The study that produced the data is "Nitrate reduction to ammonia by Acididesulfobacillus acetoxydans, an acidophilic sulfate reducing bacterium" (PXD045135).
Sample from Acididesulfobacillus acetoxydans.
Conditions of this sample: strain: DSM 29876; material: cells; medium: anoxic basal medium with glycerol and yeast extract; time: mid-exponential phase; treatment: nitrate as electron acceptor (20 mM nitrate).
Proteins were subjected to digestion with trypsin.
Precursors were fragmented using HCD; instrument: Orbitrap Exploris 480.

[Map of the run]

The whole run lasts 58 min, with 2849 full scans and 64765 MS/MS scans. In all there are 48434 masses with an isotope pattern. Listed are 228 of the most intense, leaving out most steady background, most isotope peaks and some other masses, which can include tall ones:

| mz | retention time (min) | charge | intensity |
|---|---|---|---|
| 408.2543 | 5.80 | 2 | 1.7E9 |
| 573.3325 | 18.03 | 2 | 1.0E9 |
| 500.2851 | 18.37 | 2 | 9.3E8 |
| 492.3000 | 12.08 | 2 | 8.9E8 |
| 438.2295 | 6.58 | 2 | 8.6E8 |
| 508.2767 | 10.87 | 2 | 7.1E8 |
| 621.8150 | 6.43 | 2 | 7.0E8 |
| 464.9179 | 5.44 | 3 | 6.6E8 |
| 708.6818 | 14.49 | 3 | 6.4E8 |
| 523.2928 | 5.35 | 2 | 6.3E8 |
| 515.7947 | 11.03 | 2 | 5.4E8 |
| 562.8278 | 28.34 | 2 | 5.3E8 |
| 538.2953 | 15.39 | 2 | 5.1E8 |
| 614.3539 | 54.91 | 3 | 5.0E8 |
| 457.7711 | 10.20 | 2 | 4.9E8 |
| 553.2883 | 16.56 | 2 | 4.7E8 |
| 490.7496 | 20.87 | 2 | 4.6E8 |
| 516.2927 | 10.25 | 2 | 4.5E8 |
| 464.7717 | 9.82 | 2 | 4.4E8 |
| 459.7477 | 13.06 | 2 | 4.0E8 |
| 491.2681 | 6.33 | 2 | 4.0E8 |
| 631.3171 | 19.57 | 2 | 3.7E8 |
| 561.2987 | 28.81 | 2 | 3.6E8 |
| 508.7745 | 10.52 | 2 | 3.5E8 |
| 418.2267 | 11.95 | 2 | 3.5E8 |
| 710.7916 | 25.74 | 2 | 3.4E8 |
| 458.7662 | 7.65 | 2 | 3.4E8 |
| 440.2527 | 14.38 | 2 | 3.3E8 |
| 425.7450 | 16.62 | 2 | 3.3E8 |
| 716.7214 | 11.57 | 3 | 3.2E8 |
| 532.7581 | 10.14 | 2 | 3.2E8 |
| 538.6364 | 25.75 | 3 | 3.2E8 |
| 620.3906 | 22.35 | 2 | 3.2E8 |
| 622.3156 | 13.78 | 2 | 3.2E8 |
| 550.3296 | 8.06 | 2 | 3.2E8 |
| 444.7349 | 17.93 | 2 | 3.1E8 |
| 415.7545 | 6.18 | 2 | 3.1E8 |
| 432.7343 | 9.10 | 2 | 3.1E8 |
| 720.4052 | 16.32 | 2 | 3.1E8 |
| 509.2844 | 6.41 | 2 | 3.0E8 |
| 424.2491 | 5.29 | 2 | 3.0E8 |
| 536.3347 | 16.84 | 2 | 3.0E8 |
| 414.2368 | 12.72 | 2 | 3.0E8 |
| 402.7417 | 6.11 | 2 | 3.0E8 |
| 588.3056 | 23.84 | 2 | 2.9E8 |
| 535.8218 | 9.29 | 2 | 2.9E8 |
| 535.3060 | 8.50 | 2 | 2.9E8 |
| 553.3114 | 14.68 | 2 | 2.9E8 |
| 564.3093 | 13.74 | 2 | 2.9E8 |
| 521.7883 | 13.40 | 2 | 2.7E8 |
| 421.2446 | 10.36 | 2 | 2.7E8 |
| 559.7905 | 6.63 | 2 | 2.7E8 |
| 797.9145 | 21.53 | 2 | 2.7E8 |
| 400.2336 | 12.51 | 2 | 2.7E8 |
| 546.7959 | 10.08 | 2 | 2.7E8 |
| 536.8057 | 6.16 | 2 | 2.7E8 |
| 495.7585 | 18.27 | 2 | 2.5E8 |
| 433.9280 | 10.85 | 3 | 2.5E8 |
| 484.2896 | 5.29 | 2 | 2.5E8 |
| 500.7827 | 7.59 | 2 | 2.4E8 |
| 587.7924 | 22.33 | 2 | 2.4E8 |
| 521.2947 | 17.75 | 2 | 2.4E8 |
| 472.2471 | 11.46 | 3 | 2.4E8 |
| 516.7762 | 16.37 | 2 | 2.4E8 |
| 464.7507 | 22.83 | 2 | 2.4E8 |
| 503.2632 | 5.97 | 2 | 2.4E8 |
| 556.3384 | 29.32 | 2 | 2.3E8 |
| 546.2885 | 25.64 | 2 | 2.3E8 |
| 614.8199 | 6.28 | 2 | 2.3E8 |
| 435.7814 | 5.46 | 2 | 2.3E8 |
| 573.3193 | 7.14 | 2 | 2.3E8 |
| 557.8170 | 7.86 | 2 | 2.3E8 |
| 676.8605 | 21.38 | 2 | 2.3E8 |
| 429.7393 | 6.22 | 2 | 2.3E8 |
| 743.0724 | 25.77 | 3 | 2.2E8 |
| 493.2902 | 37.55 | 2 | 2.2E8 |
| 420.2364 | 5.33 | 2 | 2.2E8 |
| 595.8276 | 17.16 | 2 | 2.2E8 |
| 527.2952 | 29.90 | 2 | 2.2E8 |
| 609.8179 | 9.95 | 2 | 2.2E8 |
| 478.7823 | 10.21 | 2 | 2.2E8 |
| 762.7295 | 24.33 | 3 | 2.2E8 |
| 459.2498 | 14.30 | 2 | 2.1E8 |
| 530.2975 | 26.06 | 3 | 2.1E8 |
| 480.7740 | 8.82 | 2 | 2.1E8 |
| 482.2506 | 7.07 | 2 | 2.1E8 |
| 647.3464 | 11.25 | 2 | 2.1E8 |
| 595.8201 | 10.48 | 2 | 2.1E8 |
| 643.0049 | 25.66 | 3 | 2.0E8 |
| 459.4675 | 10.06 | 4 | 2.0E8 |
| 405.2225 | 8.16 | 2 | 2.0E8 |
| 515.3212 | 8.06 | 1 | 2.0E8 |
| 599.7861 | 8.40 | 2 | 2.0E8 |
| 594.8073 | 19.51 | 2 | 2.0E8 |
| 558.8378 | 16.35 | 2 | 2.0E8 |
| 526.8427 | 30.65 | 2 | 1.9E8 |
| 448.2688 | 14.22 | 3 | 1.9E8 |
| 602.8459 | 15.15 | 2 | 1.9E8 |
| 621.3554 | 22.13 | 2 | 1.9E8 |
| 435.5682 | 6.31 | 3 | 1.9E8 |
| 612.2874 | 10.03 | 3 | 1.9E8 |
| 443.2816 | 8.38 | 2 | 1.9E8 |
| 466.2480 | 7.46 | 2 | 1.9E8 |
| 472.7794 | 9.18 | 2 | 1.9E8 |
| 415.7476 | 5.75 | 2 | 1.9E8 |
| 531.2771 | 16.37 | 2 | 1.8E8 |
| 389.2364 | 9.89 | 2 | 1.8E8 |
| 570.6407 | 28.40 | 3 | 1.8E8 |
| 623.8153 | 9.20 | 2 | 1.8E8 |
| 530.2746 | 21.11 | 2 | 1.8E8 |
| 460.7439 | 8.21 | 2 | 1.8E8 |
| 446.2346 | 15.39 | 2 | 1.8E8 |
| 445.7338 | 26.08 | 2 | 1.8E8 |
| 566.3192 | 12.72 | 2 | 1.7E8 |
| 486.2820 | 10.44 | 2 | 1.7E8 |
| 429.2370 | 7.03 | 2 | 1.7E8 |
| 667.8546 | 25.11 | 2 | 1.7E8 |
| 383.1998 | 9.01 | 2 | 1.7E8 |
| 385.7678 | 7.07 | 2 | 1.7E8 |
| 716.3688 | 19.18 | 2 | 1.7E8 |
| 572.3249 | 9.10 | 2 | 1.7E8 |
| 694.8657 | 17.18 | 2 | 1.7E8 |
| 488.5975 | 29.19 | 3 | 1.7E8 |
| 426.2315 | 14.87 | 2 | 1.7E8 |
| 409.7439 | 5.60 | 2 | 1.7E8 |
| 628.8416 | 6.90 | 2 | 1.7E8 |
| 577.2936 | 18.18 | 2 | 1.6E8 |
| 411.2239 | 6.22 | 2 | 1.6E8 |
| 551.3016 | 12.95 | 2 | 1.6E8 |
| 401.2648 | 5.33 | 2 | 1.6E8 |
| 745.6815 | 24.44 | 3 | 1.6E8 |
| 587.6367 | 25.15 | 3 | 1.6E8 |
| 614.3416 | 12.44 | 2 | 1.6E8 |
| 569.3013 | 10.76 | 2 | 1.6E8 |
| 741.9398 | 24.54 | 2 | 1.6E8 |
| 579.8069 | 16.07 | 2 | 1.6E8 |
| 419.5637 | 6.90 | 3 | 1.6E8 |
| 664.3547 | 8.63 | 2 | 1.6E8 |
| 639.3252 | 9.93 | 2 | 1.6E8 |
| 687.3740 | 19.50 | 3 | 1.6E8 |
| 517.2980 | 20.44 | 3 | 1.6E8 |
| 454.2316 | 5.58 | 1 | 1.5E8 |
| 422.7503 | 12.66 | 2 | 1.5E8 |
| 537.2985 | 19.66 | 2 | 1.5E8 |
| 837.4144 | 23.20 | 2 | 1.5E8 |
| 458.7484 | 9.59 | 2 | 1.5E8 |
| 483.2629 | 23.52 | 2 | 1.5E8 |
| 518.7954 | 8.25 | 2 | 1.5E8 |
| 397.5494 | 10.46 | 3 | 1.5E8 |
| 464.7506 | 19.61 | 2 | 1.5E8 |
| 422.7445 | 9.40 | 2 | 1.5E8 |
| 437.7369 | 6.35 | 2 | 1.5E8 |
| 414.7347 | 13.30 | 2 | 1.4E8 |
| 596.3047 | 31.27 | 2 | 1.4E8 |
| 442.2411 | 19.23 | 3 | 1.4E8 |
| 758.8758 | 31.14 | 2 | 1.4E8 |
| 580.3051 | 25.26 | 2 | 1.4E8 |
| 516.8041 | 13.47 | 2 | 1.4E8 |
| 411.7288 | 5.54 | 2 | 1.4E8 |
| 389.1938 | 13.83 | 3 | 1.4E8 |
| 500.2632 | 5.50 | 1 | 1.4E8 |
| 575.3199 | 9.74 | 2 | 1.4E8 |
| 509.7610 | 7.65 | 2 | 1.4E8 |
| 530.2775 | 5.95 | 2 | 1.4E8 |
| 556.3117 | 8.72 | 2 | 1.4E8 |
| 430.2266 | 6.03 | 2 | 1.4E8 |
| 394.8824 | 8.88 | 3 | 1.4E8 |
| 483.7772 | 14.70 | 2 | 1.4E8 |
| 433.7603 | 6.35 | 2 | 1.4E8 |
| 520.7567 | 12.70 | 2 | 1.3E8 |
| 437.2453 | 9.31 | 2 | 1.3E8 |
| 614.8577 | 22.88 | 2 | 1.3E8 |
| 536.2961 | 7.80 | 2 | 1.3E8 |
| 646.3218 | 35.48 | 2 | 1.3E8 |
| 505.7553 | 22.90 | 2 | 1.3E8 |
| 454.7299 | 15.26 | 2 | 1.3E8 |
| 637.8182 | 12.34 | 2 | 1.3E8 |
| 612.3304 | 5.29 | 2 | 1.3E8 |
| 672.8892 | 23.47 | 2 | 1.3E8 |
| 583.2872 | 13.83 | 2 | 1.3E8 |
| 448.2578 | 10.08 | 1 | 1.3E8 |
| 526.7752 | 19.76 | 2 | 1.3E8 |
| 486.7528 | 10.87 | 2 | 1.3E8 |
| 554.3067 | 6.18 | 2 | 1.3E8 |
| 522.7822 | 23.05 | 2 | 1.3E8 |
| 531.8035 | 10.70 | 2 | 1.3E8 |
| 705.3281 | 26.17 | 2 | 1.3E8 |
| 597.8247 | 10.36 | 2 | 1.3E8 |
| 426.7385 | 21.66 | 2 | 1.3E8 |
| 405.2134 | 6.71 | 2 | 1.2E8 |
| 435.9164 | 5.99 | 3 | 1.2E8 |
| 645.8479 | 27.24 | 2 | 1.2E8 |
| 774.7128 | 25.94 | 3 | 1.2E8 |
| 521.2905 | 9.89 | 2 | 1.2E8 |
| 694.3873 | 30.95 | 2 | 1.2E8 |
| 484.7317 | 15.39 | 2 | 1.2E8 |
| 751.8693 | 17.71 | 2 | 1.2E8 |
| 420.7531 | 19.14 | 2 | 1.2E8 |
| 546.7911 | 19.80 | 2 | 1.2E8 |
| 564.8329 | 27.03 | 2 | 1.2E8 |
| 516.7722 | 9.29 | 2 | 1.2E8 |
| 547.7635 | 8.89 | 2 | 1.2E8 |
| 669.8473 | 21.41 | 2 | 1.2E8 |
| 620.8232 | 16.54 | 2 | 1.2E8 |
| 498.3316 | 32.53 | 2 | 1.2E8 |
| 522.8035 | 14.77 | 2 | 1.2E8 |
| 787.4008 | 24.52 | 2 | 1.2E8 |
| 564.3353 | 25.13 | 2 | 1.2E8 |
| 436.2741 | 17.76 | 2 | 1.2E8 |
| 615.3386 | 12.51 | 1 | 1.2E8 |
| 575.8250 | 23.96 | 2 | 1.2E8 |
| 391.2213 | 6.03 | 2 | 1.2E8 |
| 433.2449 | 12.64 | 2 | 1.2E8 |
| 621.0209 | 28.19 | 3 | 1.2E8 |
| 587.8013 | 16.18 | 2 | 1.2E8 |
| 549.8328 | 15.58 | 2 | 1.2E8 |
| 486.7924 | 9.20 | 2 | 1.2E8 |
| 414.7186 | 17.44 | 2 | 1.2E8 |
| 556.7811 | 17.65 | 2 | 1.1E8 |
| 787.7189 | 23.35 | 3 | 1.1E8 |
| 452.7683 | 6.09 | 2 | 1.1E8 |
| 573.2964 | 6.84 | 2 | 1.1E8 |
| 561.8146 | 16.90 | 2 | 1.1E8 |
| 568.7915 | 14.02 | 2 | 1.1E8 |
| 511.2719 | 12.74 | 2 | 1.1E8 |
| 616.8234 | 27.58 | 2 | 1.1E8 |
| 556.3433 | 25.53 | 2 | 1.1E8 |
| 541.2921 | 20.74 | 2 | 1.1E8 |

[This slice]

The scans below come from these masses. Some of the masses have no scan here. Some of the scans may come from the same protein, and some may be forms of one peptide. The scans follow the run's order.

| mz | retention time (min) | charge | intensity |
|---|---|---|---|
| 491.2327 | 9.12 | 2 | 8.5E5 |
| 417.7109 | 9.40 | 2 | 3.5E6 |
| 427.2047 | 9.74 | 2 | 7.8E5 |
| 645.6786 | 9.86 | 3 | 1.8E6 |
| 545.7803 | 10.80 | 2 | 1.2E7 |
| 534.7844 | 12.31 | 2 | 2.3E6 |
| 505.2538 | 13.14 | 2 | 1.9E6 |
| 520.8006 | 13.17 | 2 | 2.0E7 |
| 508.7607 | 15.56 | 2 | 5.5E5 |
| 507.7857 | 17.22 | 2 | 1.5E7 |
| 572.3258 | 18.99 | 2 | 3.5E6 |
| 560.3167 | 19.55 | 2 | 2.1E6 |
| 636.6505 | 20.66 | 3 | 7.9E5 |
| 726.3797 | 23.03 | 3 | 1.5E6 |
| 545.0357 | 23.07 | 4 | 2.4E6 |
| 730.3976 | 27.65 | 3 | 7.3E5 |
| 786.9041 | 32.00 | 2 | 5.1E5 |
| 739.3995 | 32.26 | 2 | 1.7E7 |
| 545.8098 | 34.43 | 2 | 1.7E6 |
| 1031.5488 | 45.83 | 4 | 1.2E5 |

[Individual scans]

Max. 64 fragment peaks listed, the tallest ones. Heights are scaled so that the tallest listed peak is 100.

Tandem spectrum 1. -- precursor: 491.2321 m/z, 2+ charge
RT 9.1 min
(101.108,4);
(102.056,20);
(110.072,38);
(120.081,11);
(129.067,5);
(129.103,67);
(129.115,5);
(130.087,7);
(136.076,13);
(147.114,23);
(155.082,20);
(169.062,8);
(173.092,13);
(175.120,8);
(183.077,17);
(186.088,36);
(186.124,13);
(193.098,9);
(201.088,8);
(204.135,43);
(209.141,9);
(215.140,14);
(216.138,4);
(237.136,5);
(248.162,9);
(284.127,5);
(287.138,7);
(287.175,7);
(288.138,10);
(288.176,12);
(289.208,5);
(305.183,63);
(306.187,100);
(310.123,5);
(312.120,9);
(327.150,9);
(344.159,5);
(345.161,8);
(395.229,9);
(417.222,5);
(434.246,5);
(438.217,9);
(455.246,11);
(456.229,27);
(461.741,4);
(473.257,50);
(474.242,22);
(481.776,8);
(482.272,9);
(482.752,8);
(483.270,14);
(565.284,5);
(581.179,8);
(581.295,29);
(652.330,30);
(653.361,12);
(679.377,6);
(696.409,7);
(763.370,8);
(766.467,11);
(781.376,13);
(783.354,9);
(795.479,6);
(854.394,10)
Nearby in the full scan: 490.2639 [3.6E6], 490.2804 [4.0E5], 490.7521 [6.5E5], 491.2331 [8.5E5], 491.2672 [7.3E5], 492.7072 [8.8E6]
ID: EAEAGEFTK (secure, 99%)
Source protein: tRNA modification GTPase MnmE (mnmE, A0A8S0XUX2)
Fragment matches:
* 147.114 = y1
* 248.162 = y2
* 395.229 = y3
* 581.295 = y5
* 652.330 = y6
* 781.376 = y7
* 201.088 = b2
* 129.103 = y1-H2O
* 130.087 = y1-NH3
* 763.370 = y7-H2O
* 183.077 = b2-H2O
* 312.120 = b3-H2O
* 102.056 = a1
* 173.092 = a2
* 101.108 = imm(K)
* 120.081 = imm(F)

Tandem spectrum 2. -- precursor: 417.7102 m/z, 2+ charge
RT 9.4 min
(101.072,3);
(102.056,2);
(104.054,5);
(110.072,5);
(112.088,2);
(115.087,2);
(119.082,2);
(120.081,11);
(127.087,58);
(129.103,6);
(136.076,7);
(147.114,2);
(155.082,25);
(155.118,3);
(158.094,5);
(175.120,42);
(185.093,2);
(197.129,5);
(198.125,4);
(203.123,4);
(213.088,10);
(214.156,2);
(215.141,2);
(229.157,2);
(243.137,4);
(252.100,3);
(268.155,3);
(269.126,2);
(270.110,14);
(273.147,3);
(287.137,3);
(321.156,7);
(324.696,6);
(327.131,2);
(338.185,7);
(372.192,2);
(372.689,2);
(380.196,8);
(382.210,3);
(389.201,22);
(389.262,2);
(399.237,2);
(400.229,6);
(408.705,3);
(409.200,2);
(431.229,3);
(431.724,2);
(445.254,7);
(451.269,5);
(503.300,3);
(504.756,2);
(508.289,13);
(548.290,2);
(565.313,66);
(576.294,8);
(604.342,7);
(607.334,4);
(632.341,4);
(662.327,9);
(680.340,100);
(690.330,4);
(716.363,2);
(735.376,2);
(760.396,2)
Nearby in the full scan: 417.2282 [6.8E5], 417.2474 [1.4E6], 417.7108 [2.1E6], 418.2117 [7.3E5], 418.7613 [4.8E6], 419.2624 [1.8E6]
ID: GPDGGIYR (secure, 99%)
Source protein: Coenzyme A disulfide reductase (DEACI_2816, A0A8S0Y3U5)
Fragment matches:
* 175.120 = y1
* 338.185 = y2
* 451.269 = y3
* 508.289 = y4
* 565.313 = y5
* 680.340 = y6
* 389.201 = y7++
* 155.082 = b2
* 270.110 = b3
* 327.131 = b4
* 158.094 = y1-NH3
* 321.156 = y2-NH3
* 548.290 = y5-NH3
* 662.327 = y6-H2O
* 380.196 = y7-H2O++
* 252.100 = b3-H2O
* 127.087 = a2
* 408.705 = prec-H2O++
* 409.200 = prec-NH3++
* 185.093 = internal PD-CO
* 213.088 = internal PD
* 112.088 = imm(R-NH3)
* 136.076 = imm(Y)

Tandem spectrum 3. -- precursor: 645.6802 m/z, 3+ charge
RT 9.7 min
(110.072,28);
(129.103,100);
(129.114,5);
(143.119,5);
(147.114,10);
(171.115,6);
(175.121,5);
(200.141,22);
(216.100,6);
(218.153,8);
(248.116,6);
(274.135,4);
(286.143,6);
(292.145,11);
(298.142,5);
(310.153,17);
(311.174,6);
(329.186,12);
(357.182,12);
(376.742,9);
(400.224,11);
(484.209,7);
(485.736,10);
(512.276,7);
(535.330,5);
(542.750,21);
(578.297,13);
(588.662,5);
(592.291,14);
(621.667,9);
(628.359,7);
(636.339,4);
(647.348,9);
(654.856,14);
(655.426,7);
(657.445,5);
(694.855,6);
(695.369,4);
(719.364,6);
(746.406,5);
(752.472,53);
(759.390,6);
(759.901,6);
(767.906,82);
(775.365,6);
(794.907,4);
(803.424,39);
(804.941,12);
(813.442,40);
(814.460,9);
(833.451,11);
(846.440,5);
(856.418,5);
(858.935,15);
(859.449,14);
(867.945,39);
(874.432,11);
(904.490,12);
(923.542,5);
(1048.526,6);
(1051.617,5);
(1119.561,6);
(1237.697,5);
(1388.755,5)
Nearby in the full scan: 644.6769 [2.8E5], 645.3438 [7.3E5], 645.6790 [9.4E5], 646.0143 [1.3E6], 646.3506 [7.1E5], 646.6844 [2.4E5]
ID: ATHPPSQHNNVPPALGVAK (probable, 90%)
Source protein: Lipoteichoic acid synthase-like (DEACI_0518, A0A8S0XAS1)
Fragment matches:
* 147.114 = y1
* 218.153 = y2
* 655.426 = y7
* 752.472 = y8
* 376.742 = y8++
* 813.442 = y16++
* 310.153 = b3
* 719.364 = b7
* 856.418 = b8
* 485.736 = b9++
* 542.750 = b10++
* 592.291 = b11++
* 859.449 = b17++
* 129.103 = y1-H2O
* 804.941 = y16-NH3++
* 292.145 = b3-H2O
* 311.174 = internal NVP
* 535.330 = internal PPALGV
* 110.072 = imm(H)
Likely interfering peptide: AKEAPEAADQEHLRGLAK, 3+, precursor 645.35. Ions: b2 200.141, b3 329.186, b4 400.224, y6 657.445, y9 1051.617

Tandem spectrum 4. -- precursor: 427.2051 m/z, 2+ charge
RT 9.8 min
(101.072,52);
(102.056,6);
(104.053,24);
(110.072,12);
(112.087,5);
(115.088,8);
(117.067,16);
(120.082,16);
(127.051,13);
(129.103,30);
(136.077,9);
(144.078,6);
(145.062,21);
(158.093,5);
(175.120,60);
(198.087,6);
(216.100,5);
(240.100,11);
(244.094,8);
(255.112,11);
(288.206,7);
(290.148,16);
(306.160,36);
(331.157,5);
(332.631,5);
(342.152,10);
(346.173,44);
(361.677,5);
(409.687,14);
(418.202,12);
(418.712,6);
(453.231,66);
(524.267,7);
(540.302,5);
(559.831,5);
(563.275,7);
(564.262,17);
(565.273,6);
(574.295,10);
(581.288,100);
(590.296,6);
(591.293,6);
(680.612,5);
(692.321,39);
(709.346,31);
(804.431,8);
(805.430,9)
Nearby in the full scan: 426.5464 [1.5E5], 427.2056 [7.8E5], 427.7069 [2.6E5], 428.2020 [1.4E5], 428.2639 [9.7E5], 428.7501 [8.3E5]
ID: unknown

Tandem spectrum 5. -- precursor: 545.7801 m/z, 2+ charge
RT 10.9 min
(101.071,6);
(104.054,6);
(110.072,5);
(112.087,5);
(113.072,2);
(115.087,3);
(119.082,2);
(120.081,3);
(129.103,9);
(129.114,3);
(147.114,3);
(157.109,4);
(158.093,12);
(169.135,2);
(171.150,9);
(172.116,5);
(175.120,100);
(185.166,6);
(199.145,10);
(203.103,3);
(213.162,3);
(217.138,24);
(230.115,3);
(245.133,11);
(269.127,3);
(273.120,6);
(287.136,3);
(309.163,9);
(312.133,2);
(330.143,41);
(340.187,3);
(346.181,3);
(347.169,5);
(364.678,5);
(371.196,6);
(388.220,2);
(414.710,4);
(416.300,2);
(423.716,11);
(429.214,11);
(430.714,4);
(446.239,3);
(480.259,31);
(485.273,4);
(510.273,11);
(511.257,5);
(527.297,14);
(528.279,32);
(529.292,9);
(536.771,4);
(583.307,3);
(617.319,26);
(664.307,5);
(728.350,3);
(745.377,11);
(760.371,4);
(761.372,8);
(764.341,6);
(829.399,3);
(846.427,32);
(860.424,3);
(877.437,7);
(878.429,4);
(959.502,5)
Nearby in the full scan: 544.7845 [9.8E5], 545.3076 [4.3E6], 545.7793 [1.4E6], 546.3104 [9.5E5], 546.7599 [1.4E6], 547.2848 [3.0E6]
ID: MLTQHGFTR (secure, 99%)
Source protein: Coenzyme A disulfide reductase (DEACI_2816, A0A8S0Y3U5)
Fragment matches:
* 175.120 = y1
* 480.259 = y4
* 617.319 = y5
* 309.163 = y5++
* 745.377 = y6
* 846.427 = y7
* 423.716 = y7++
* 959.502 = y8
* 245.133 = b2
* 346.181 = b3
* 157.109 = y1-H2O
* 158.093 = y1-NH3
* 728.350 = y6-NH3
* 364.678 = y6-NH3++
* 829.399 = y7-NH3
* 414.710 = y7-H2O++
* 217.138 = a2
* 536.771 = prec-H2O++
* 230.115 = internal TQ
* 101.071 = imm(Q)
* 104.054 = imm(M)
* 110.072 = imm(H)
* 112.087 = imm(R-NH3)
* 120.081 = imm(F)
* 129.114 = imm(R)

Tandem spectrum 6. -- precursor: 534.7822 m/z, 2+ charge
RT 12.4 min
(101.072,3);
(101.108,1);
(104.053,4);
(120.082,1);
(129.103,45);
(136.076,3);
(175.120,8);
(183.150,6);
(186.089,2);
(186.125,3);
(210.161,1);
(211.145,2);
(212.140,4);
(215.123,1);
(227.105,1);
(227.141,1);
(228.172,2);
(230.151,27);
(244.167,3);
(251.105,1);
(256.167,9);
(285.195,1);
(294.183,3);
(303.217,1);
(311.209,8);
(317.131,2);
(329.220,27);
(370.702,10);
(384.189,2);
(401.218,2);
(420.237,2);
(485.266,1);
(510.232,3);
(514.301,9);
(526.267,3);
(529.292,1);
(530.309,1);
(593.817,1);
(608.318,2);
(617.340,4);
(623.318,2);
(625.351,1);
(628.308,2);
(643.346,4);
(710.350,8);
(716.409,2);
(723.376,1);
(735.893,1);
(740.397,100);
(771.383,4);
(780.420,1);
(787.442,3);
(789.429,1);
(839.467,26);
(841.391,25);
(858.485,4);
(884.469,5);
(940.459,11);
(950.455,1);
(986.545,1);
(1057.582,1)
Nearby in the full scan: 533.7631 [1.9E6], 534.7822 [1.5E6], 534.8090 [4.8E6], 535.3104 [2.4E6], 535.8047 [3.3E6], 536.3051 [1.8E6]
ID: KVMSLYGDR (secure, 99%)
Source protein: tRNA modification GTPase MnmE (mnmE, A0A8S0XUX2)
Fragment matches:
* 175.120 = y1
* 510.232 = y4
* 623.318 = y5
* 710.350 = y6
* 841.391 = y7
* 940.459 = y8
* 228.172 = b2
* 210.161 = b2-H2O
* 211.145 = b2-NH3
* 101.108 = a1
* 526.267 = prec-NH3++
* 104.053 = imm(M)
* 136.076 = imm(Y)
Likely interfering peptide: MGQVEAQAAVNAEKR, 3+, precursor 534.61. Ions: y2 303.217, b3 317.131, y5 617.340, y6 716.409, y7 787.442, y8 858.485, y9 986.545, y10 1057.582

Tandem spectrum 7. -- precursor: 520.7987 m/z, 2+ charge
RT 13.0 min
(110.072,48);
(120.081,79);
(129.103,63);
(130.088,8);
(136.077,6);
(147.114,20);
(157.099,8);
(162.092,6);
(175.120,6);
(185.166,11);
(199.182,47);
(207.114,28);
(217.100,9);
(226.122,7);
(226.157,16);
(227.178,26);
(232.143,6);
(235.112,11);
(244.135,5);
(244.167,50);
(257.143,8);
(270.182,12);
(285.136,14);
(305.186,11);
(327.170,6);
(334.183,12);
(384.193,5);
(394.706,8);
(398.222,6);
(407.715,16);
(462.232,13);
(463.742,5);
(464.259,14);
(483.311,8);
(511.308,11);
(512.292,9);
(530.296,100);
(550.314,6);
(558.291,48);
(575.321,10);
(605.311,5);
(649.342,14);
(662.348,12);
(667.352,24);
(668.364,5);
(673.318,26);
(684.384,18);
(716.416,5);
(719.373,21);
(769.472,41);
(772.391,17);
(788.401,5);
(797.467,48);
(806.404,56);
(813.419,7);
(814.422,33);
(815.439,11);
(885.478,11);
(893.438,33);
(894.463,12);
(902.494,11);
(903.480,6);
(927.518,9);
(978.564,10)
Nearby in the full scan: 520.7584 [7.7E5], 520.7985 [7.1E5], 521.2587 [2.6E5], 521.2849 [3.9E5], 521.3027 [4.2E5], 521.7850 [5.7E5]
ID: LLFHPQTGK (secure, 99%)
Source protein: Coenzyme A disulfide reductase (DEACI_2816, A0A8S0Y3U5)
Fragment matches:
* 147.114 = y1
* 305.186 = y3
* 530.296 = y5
* 667.352 = y6
* 334.183 = y6++
* 814.422 = y7
* 407.715 = y7++
* 927.518 = y8
* 464.259 = y8++
* 227.178 = b2
* 511.308 = b4
* 129.103 = y1-H2O
* 130.088 = y1-NH3
* 257.143 = y5-NH3++
* 649.342 = y6-H2O
* 199.182 = a2
* 483.311 = a4
* 512.292 = prec-NH3++
* 327.170 = internal PQT
* 384.193 = internal PQTG
* 398.222 = internal LFH
* 110.072 = imm(H)
* 120.081 = imm(F)
Likely interfering peptide: FSSGSLTEGR, 2+, precursor 520.76. Ions: y1 175.120, y2 232.143, b2 235.112, y4 462.232, y5 575.321, y6 662.348, y7 719.373, y8 806.404, y9 893.438

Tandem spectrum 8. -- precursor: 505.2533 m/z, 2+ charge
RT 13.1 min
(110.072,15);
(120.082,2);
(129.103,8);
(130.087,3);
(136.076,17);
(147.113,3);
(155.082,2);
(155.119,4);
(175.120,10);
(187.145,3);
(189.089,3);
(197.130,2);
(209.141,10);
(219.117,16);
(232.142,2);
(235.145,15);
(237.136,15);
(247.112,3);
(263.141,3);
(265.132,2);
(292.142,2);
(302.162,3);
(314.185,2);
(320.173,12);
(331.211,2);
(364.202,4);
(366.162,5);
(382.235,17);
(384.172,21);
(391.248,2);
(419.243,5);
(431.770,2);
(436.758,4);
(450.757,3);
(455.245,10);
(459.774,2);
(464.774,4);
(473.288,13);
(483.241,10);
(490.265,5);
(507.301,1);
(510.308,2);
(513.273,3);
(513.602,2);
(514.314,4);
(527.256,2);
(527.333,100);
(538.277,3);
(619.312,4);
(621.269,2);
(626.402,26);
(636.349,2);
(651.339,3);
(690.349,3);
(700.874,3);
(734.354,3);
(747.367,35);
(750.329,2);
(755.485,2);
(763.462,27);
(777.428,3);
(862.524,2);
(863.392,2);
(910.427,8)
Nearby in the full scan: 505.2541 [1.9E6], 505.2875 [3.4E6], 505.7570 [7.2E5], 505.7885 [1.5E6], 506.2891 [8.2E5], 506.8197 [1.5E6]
ID: VYGAELSDR (secure, 99%)
Source protein: tRNA modification GTPase MnmE (mnmE, A0A8S0XUX2)
Fragment matches:
* 175.120 = y1
* 490.265 = y4
* 619.312 = y5
* 690.349 = y6
* 747.367 = y7
* 910.427 = y8
* 263.141 = b2
* 235.145 = a2
* 136.076 = imm(Y)
Likely interfering peptide: M[Oxidation]VHVPVVGR, 2+, precursor 505.29. Ions: y2 232.142, b2 247.112, y3 331.211, b3 384.172, b4 483.241, y5 527.333, y6 626.402, y7 763.462

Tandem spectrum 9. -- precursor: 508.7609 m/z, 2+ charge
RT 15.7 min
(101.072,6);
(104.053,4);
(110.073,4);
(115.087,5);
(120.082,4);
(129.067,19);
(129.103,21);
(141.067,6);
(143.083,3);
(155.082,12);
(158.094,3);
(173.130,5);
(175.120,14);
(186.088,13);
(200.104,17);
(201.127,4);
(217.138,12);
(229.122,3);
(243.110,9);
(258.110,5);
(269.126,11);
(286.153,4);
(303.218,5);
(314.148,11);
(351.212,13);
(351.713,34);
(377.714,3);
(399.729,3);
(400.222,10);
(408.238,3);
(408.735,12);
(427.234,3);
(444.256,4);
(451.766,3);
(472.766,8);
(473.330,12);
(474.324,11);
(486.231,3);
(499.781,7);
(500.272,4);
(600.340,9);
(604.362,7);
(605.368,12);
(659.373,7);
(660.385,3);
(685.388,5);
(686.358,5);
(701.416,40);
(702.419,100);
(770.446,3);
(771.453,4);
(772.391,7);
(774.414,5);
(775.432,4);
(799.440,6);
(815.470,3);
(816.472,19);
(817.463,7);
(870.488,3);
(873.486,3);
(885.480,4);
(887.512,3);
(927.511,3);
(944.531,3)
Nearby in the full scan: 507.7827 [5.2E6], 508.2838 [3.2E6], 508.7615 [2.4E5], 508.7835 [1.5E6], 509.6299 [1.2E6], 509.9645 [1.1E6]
ID: MLGDPAADVK (probable, 90%)
Source protein: HEAT repeat protein (DEACI_1546, A0A8S0VX56)
Fragment matches:
* 600.340 = y6
* 772.391 = y8
* 885.480 = y9
* 129.103 = y1-H2O
* 217.138 = a2
* 104.053 = imm(M)

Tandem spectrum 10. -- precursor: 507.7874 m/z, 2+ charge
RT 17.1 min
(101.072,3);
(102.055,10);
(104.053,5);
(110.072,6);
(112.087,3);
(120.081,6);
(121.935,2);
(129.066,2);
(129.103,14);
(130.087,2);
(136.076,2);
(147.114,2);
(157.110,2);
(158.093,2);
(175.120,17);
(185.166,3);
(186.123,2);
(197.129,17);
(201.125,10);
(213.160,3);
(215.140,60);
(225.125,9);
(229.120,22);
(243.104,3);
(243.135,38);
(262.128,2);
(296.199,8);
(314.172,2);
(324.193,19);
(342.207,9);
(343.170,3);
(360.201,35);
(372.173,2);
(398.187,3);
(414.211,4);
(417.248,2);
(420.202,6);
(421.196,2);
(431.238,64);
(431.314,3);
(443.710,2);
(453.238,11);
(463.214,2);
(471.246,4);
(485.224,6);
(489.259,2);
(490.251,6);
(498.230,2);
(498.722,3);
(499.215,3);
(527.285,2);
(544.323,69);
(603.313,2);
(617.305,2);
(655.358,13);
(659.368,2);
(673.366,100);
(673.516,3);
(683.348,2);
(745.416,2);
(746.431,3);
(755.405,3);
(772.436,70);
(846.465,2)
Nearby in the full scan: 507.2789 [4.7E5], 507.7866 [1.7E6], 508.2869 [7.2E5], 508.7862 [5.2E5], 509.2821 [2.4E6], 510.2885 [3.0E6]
ID: ELVELAGQR (secure, 99%)
Source protein: Cystathionine beta-lyase protein involved in aluminum resistance (DEACI_2612, A0A8S0WZG9)
Fragment matches:
* 175.120 = y1
* 360.201 = y3
* 431.238 = y4
* 544.323 = y5
* 673.366 = y6
* 772.436 = y7
* 243.135 = b2
* 342.207 = b3
* 471.246 = b4
* 157.110 = y1-H2O
* 158.093 = y1-NH3
* 343.170 = y3-NH3
* 414.211 = y4-NH3
* 755.405 = y7-NH3
* 225.125 = b2-H2O
* 324.193 = b3-H2O
* 453.238 = b4-H2O
* 102.055 = a1
* 215.140 = a2
* 129.066 = internal AG
* 185.166 = internal LV-CO
* 201.125 = internal VE-CO
* 213.160 = internal LV
* 229.120 = internal VE
* 314.172 = internal ELA
* 101.072 = imm(Q)
* 112.087 = imm(R-NH3)

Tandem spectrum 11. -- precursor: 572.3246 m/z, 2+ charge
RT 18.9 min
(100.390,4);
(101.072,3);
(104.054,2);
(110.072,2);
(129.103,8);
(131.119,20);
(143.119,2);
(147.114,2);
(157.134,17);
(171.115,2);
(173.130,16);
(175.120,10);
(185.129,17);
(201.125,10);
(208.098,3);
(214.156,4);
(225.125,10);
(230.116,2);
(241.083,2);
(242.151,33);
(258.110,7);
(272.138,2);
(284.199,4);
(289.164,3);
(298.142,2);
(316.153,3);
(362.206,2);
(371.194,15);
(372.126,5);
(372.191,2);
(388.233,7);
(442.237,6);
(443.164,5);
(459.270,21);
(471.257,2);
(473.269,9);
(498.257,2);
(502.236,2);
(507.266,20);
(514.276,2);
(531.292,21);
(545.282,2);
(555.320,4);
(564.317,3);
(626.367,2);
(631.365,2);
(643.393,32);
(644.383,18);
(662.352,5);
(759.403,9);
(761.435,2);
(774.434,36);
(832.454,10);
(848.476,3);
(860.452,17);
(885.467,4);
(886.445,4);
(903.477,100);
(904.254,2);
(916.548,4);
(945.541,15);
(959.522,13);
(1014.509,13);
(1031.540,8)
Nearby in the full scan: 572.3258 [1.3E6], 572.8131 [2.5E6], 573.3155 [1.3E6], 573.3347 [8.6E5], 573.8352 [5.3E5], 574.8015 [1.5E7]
ID: AIVTDLPGTTR (secure, 99%)
Source protein: tRNA modification GTPase MnmE (mnmE, A0A8S0XUX2)
Fragment matches:
* 175.120 = y1
* 531.292 = y5
* 759.403 = y7
* 860.452 = y8
* 959.522 = y9
* 185.129 = b2
* 284.199 = b3
* 626.367 = y6-H2O
* 471.257 = y9-H2O++
* 157.134 = a2
* 298.142 = internal VTD-H2O
* 316.153 = internal VTD
Likely interfering peptide: IQEMALAVNR, 2+, precursor 572.81. Ions: b2 242.151, y2 289.164, b3 371.194, y3 388.233, y4 459.270, b4 502.236, y6 643.393, y7 774.434, y8 903.477, y9 1031.540

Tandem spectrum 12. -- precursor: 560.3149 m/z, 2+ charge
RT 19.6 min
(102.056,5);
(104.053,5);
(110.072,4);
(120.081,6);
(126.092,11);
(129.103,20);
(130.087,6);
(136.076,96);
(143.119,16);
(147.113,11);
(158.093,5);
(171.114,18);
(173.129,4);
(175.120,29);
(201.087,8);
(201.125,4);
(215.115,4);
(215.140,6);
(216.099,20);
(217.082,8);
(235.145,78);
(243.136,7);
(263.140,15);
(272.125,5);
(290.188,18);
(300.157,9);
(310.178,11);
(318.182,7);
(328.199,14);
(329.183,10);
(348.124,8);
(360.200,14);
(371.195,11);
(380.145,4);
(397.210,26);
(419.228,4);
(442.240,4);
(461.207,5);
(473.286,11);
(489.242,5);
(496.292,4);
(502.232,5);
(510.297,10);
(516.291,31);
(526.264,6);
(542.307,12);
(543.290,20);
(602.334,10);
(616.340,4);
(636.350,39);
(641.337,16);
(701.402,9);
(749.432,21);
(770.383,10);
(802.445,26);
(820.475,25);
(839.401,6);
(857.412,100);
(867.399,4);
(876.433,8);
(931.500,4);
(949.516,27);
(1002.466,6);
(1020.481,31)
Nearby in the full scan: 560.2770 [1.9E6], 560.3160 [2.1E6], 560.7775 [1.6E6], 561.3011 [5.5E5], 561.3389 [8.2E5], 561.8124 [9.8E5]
ID: VAEAIYLGQR (secure, 99%)
Source protein: Cd(2+)-exporting ATPase (DEACI_1043, A0A8S0X3Z8)
Fragment matches:
* 175.120 = y1
* 360.200 = y3
* 473.286 = y4
* 636.350 = y5
* 749.432 = y6
* 820.475 = y7
* 949.516 = y8
* 171.114 = b2
* 300.157 = b3
* 371.195 = b4
* 158.093 = y1-NH3
* 931.500 = y8-H2O
* 143.119 = a2
* 272.125 = internal AEA
* 102.056 = imm(E)
* 136.076 = imm(Y)

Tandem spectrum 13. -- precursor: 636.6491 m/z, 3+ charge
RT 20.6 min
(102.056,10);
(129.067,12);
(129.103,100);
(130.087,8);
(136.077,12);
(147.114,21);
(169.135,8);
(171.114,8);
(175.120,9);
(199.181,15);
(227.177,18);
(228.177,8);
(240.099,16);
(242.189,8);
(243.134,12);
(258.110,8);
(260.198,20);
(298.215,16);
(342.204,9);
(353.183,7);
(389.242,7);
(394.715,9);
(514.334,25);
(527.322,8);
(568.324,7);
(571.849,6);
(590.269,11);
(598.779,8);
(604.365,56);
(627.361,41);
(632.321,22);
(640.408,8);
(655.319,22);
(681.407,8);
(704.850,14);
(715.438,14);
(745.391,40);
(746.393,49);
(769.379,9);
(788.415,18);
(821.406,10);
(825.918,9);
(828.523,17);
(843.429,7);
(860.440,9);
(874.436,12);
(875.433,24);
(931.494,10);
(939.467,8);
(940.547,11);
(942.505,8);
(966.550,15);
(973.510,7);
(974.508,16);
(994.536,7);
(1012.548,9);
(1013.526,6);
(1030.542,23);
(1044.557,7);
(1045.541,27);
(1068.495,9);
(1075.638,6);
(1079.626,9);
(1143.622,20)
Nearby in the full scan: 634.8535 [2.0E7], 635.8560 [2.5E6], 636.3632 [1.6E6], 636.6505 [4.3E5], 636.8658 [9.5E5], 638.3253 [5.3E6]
ID: EQLEVLQEGFEHNHAK (probable, 90%)
Source protein: Cystathionine beta-lyase protein involved in aluminum resistance (DEACI_2612, A0A8S0WZG9)
Fragment matches:
* 147.114 = y1
* 1068.495 = y9
* 598.779 = y10++
* 655.319 = y11++
* 704.850 = y12++
* 769.379 = y13++
* 825.918 = y14++
* 258.110 = b2
* 129.103 = y1-H2O
* 130.087 = y1-NH3
* 590.269 = y10-NH3++
* 240.099 = b2-H2O
* 353.183 = b3-H2O
* 102.056 = a1

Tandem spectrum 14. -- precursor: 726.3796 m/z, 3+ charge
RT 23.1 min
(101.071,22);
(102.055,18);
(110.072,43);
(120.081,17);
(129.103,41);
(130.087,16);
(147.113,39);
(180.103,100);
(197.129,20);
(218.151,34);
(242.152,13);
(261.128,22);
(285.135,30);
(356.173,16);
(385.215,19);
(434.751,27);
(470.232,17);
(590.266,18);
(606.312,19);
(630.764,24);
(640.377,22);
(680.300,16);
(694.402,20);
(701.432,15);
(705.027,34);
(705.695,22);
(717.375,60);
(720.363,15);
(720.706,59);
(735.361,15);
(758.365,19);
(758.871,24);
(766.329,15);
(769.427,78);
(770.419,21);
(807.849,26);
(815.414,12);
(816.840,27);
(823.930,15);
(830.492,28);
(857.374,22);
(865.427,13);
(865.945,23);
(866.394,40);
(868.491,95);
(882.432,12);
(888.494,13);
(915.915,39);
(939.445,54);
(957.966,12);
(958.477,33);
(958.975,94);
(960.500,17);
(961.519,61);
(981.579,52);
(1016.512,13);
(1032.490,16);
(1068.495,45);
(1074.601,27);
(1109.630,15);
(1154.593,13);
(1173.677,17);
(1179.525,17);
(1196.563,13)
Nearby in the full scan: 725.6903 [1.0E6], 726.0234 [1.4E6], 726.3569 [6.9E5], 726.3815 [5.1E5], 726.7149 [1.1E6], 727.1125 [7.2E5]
ID: LREQLEVLQEGFEHNHAK (secure, 99%)
Source protein: Cystathionine beta-lyase protein involved in aluminum resistance (DEACI_2612, A0A8S0WZG9)
Fragment matches:
* 147.113 = y1
* 218.151 = y2
* 606.312 = y5
* 735.361 = y6
* 882.432 = y7
* 939.445 = y8
* 470.232 = y8++
* 1068.495 = y9
* 1196.563 = y10
* 640.377 = b5
* 769.427 = b6
* 385.215 = b6++
* 868.491 = b7
* 434.751 = b7++
* 981.579 = b8
* 1109.630 = b9
* 129.103 = y1-H2O
* 130.087 = y1-NH3
* 1179.525 = y10-NH3
* 590.266 = y10-NH3++
* 720.363 = prec-H2O+++
* 720.706 = prec-NH3+++
* 101.071 = imm(Q)
* 102.055 = imm(E)
* 110.072 = imm(H)
* 120.081 = imm(F)

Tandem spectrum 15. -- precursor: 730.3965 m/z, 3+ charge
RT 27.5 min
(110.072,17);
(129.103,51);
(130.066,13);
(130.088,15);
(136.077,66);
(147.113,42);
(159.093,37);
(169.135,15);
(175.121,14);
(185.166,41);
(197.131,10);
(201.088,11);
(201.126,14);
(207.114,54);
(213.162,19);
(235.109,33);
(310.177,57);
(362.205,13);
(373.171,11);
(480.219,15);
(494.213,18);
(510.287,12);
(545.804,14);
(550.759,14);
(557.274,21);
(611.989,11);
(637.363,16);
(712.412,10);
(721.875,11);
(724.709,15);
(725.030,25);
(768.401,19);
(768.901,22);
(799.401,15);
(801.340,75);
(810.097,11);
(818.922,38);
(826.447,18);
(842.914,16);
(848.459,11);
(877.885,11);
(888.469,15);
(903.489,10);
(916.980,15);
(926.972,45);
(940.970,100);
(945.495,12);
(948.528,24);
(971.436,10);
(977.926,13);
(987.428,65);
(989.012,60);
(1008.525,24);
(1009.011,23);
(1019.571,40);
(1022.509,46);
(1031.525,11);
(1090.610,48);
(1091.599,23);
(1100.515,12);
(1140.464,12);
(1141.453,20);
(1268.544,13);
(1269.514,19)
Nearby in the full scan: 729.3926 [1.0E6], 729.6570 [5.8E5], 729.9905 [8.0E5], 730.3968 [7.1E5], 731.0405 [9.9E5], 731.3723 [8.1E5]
ID: LVSGPVTGLVGGSADRFVDGSAK (probable, 90%)
Source protein: HEAT repeat protein (DEACI_1546, A0A8S0VX56)
Fragment matches:
* 147.113 = y1
* 362.205 = y4
* 768.401 = y16++
* 818.922 = y17++
* 916.980 = y19++
* 945.495 = y20++
* 989.012 = y21++
* 213.162 = b2
* 129.103 = y1-H2O
* 130.088 = y1-NH3
* 201.126 = y2-NH3
* 848.459 = b18-NH3++
* 185.166 = a2
* 724.709 = prec-NH3+++
* 768.901 = y16++ M+1
Likely interfering peptide: RDGLDEDWLAAAQRSPVYK, 3+, precursor 730.71. Ions: y2 310.177, b5 557.274, b7 801.340, y8 948.528, b8 987.428, y9 1019.571, y10 1090.610, b9 1100.515

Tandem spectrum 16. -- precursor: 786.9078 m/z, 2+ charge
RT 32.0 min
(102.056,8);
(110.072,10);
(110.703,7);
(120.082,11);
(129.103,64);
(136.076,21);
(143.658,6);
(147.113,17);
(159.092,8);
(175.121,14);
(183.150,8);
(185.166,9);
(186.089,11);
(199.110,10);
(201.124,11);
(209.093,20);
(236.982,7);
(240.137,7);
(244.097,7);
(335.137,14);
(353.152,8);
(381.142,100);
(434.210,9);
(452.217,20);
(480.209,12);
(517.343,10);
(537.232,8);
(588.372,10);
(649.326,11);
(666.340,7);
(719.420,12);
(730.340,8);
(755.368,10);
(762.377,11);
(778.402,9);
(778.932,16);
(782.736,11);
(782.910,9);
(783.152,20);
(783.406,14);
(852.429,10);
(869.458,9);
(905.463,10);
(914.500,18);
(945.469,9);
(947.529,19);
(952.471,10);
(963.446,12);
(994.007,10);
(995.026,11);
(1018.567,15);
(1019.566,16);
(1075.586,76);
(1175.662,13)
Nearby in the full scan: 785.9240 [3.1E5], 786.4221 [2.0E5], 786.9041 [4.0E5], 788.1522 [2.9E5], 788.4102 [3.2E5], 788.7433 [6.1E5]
ID: EPGDVGADLMAGSLIK (probable, 90%)
Source protein: Cystathionine beta-lyase protein involved in aluminum resistance (DEACI_2612, A0A8S0WZG9)
Fragment matches:
* 147.113 = y1
* 517.343 = y5
* 588.372 = y6
* 719.420 = y7
* 947.529 = y9
* 1018.567 = y10
* 1075.586 = y11
* 129.103 = y1-H2O
* 209.093 = b2-H2O
* 381.142 = b4-H2O
* 480.209 = b5-H2O
* 537.232 = b6-H2O
* 102.056 = a1
* 199.110 = a2
* 1019.566 = y10 M+1

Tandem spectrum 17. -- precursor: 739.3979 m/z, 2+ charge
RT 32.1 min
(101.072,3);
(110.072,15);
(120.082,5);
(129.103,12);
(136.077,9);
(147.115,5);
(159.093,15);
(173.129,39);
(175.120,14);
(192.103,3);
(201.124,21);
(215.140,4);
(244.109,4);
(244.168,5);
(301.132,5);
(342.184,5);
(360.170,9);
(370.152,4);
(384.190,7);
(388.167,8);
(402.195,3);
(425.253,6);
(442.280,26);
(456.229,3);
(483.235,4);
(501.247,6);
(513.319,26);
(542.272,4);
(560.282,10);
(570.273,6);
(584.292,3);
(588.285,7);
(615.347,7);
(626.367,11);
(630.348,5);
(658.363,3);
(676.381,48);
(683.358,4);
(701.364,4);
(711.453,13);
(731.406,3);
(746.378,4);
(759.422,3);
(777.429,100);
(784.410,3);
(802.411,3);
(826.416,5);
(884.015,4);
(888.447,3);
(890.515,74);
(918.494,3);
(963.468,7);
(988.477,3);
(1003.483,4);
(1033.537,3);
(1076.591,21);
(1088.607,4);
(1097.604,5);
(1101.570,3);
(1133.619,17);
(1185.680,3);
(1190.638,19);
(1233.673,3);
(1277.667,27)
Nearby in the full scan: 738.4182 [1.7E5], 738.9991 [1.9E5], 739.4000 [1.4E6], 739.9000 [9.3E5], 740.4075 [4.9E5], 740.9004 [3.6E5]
ID: SLSGGWLTYAPVAR (secure, 99%)
Source protein: Coenzyme A disulfide reductase (DEACI_2816, A0A8S0Y3U5)
Fragment matches:
* 175.120 = y1
* 442.280 = y4
* 513.319 = y5
* 676.381 = y6
* 777.429 = y7
* 890.515 = y8
* 1076.591 = y9
* 1133.619 = y10
* 1190.638 = y11
* 1277.667 = y12
* 201.124 = b2
* 402.195 = b5
* 588.285 = b6
* 701.364 = b7
* 802.411 = b8
* 425.253 = y4-NH3
* 759.422 = y7-H2O
* 384.190 = b5-H2O
* 570.273 = b6-H2O
* 683.358 = b7-H2O
* 784.410 = b8-H2O
* 173.129 = a2
* 560.282 = a6
* 215.140 = internal LT
* 244.109 = internal GW
* 301.132 = internal GGW
* 388.167 = internal SGGW
* 136.077 = imm(Y)
* 159.093 = imm(W)
Likely interfering peptide: TMQEKLAGELLDAANNAGGSVK, 3+, precursor 739.72. Ions: y1 147.115, y8 746.378, b9 988.477, y11 1003.483, b10 1101.570

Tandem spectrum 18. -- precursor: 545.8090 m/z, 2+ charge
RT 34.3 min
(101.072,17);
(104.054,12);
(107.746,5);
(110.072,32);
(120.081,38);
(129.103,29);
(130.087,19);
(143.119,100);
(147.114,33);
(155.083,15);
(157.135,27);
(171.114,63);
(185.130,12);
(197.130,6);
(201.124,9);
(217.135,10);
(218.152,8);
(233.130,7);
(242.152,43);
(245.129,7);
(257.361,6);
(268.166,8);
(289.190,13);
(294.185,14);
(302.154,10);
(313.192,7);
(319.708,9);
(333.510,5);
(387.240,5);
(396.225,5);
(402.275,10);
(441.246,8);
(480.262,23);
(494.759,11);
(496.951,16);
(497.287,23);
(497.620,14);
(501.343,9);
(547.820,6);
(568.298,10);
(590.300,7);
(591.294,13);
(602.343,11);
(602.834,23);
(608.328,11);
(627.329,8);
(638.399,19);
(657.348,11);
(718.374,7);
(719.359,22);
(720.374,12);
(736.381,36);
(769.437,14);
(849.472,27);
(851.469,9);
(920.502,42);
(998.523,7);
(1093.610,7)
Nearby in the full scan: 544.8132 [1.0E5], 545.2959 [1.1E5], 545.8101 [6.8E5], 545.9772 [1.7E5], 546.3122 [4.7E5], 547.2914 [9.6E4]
ID: GLALQQWFK (secure, 99%)
Source protein: Lipoteichoic acid synthase-like (DEACI_0518, A0A8S0XAS1)
Fragment matches:
* 147.114 = y1
* 294.185 = y2
* 480.262 = y3
* 608.328 = y4
* 736.381 = y5
* 849.472 = y6
* 920.502 = y7
* 171.114 = b2
* 242.152 = b3
* 129.103 = y1-H2O
* 130.087 = y1-NH3
* 591.294 = y4-NH3
* 719.359 = y5-NH3
* 143.119 = a2
* 157.135 = internal LA-CO
* 185.130 = internal LA
* 313.192 = internal ALQ
* 441.246 = internal ALQQ
* 101.072 = imm(Q)
* 120.081 = imm(F)

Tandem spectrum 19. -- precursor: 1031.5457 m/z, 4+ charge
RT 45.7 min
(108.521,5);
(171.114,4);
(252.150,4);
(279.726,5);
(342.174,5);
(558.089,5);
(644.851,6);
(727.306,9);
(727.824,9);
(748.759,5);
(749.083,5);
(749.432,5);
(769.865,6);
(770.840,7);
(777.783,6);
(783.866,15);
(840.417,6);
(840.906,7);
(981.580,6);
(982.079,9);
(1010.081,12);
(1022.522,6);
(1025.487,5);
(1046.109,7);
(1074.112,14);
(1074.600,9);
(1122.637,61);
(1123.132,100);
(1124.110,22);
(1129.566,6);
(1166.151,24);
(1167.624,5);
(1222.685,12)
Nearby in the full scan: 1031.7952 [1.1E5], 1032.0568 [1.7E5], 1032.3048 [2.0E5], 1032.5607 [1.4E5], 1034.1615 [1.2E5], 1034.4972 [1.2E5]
ID: GPDGGIYRETYDELILSPGAGPLRPPIPGLSELPSFSVR (uncertain, 60%); alternatively other (uncertain, 40%)
Source protein: Coenzyme A disulfide reductase (DEACI_2816, A0A8S0Y3U5), if the peptide is right
Fragment matches:
* 644.851 = y12++
* 981.580 = y18++
* 1010.081 = y19++
* 1074.112 = y21++
* 1122.637 = y22++
* 748.759 = y22+++
* 1166.151 = y23++
* 777.783 = y23+++
* 1222.685 = y24++
* 727.306 = b13++
* 783.866 = b14++
* 840.417 = b15++
* 982.079 = y18++ M+1
* 1123.132 = y22++ M+1

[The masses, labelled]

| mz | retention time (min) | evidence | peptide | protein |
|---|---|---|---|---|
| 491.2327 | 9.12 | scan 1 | EAEAGEFTK | mnmE |
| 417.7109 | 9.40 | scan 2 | GPDGGIYR | Coenzyme A disulfide reductase (A0A8S0Y3U5) |
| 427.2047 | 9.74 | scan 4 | unknown | - |
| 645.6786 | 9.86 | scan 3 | ATHPPSQHNNVPPALGVAK | Lipoteichoic acid synthase-like (A0A8S0XAS1) |
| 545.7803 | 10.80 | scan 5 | MLTQHGFTR | Coenzyme A disulfide reductase (A0A8S0Y3U5) |
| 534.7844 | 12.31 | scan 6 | KVMSLYGDR | mnmE |
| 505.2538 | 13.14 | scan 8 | VYGAELSDR | mnmE |
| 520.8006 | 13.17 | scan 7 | LLFHPQTGK | Coenzyme A disulfide reductase (A0A8S0Y3U5) |
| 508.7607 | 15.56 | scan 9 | MLGDPAADVK | HEAT repeat protein (A0A8S0VX56) |
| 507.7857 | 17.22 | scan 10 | ELVELAGQR | Cystathionine beta-lyase protein involved in aluminum resistance (A0A8S0WZG9) |
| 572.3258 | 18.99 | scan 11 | AIVTDLPGTTR | mnmE |
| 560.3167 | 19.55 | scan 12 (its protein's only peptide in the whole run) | VAEAIYLGQR | Cd(2+)-exporting ATPase (A0A8S0X3Z8) (rests on one peptide) |
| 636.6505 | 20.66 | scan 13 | EQLEVLQEGFEHNHAK | Cystathionine beta-lyase protein involved in aluminum resistance (A0A8S0WZG9) |
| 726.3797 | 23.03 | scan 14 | LREQLEVLQEGFEHNHAK | Cystathionine beta-lyase protein involved in aluminum resistance (A0A8S0WZG9) |
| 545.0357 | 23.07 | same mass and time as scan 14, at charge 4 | LREQLEVLQEGFEHNHAK | Cystathionine beta-lyase protein involved in aluminum resistance (A0A8S0WZG9) |
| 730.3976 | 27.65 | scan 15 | LVSGPVTGLVGGSADRFVDGSAK | HEAT repeat protein (A0A8S0VX56) |
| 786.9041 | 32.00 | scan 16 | EPGDVGADLMAGSLIK | Cystathionine beta-lyase protein involved in aluminum resistance (A0A8S0WZG9) |
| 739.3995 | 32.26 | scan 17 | SLSGGWLTYAPVAR | Coenzyme A disulfide reductase (A0A8S0Y3U5) |
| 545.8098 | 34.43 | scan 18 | GLALQQWFK | Lipoteichoic acid synthase-like (A0A8S0XAS1) |
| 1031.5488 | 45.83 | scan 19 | GPDGGIYRETYDELILSPGAGPLRPPIPGLSELPSFSVR (uncertain) | Coenzyme A disulfide reductase (A0A8S0Y3U5), if the peptide is right |

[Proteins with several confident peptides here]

- Scans 1, 6, 8 and 11: 4 peptides of tRNA modification GTPase MnmE (mnmE, A0A8S0XUX2). These scans cover residues 110-118, 247-257, 320-328 and 399-407 of its 478 residues.
- Scans 2, 5, 7 and 17: 4 peptides of Coenzyme A disulfide reductase (DEACI_2816, A0A8S0Y3U5). These scans cover residues 97-104, 381-389, 526-534 and 537-550 of its 561 residues. Scan 19 may belong here too.
- Scans 3 and 18: 2 peptides of Lipoteichoic acid synthase-like (DEACI_0518, A0A8S0XAS1). These scans cover residues 240-267 of its 645 residues.
- Scans 9 and 15: 2 peptides of HEAT repeat protein (DEACI_1546, A0A8S0VX56). These scans cover residues 258-280 and 433-442 of its 498 residues.
- Scans 10, 13, 14 and 16: 4 peptides of Cystathionine beta-lyase protein involved in aluminum resistance (DEACI_2612, A0A8S0WZG9). These scans cover residues 27-44, 223-238 and 256-264 of its 425 residues.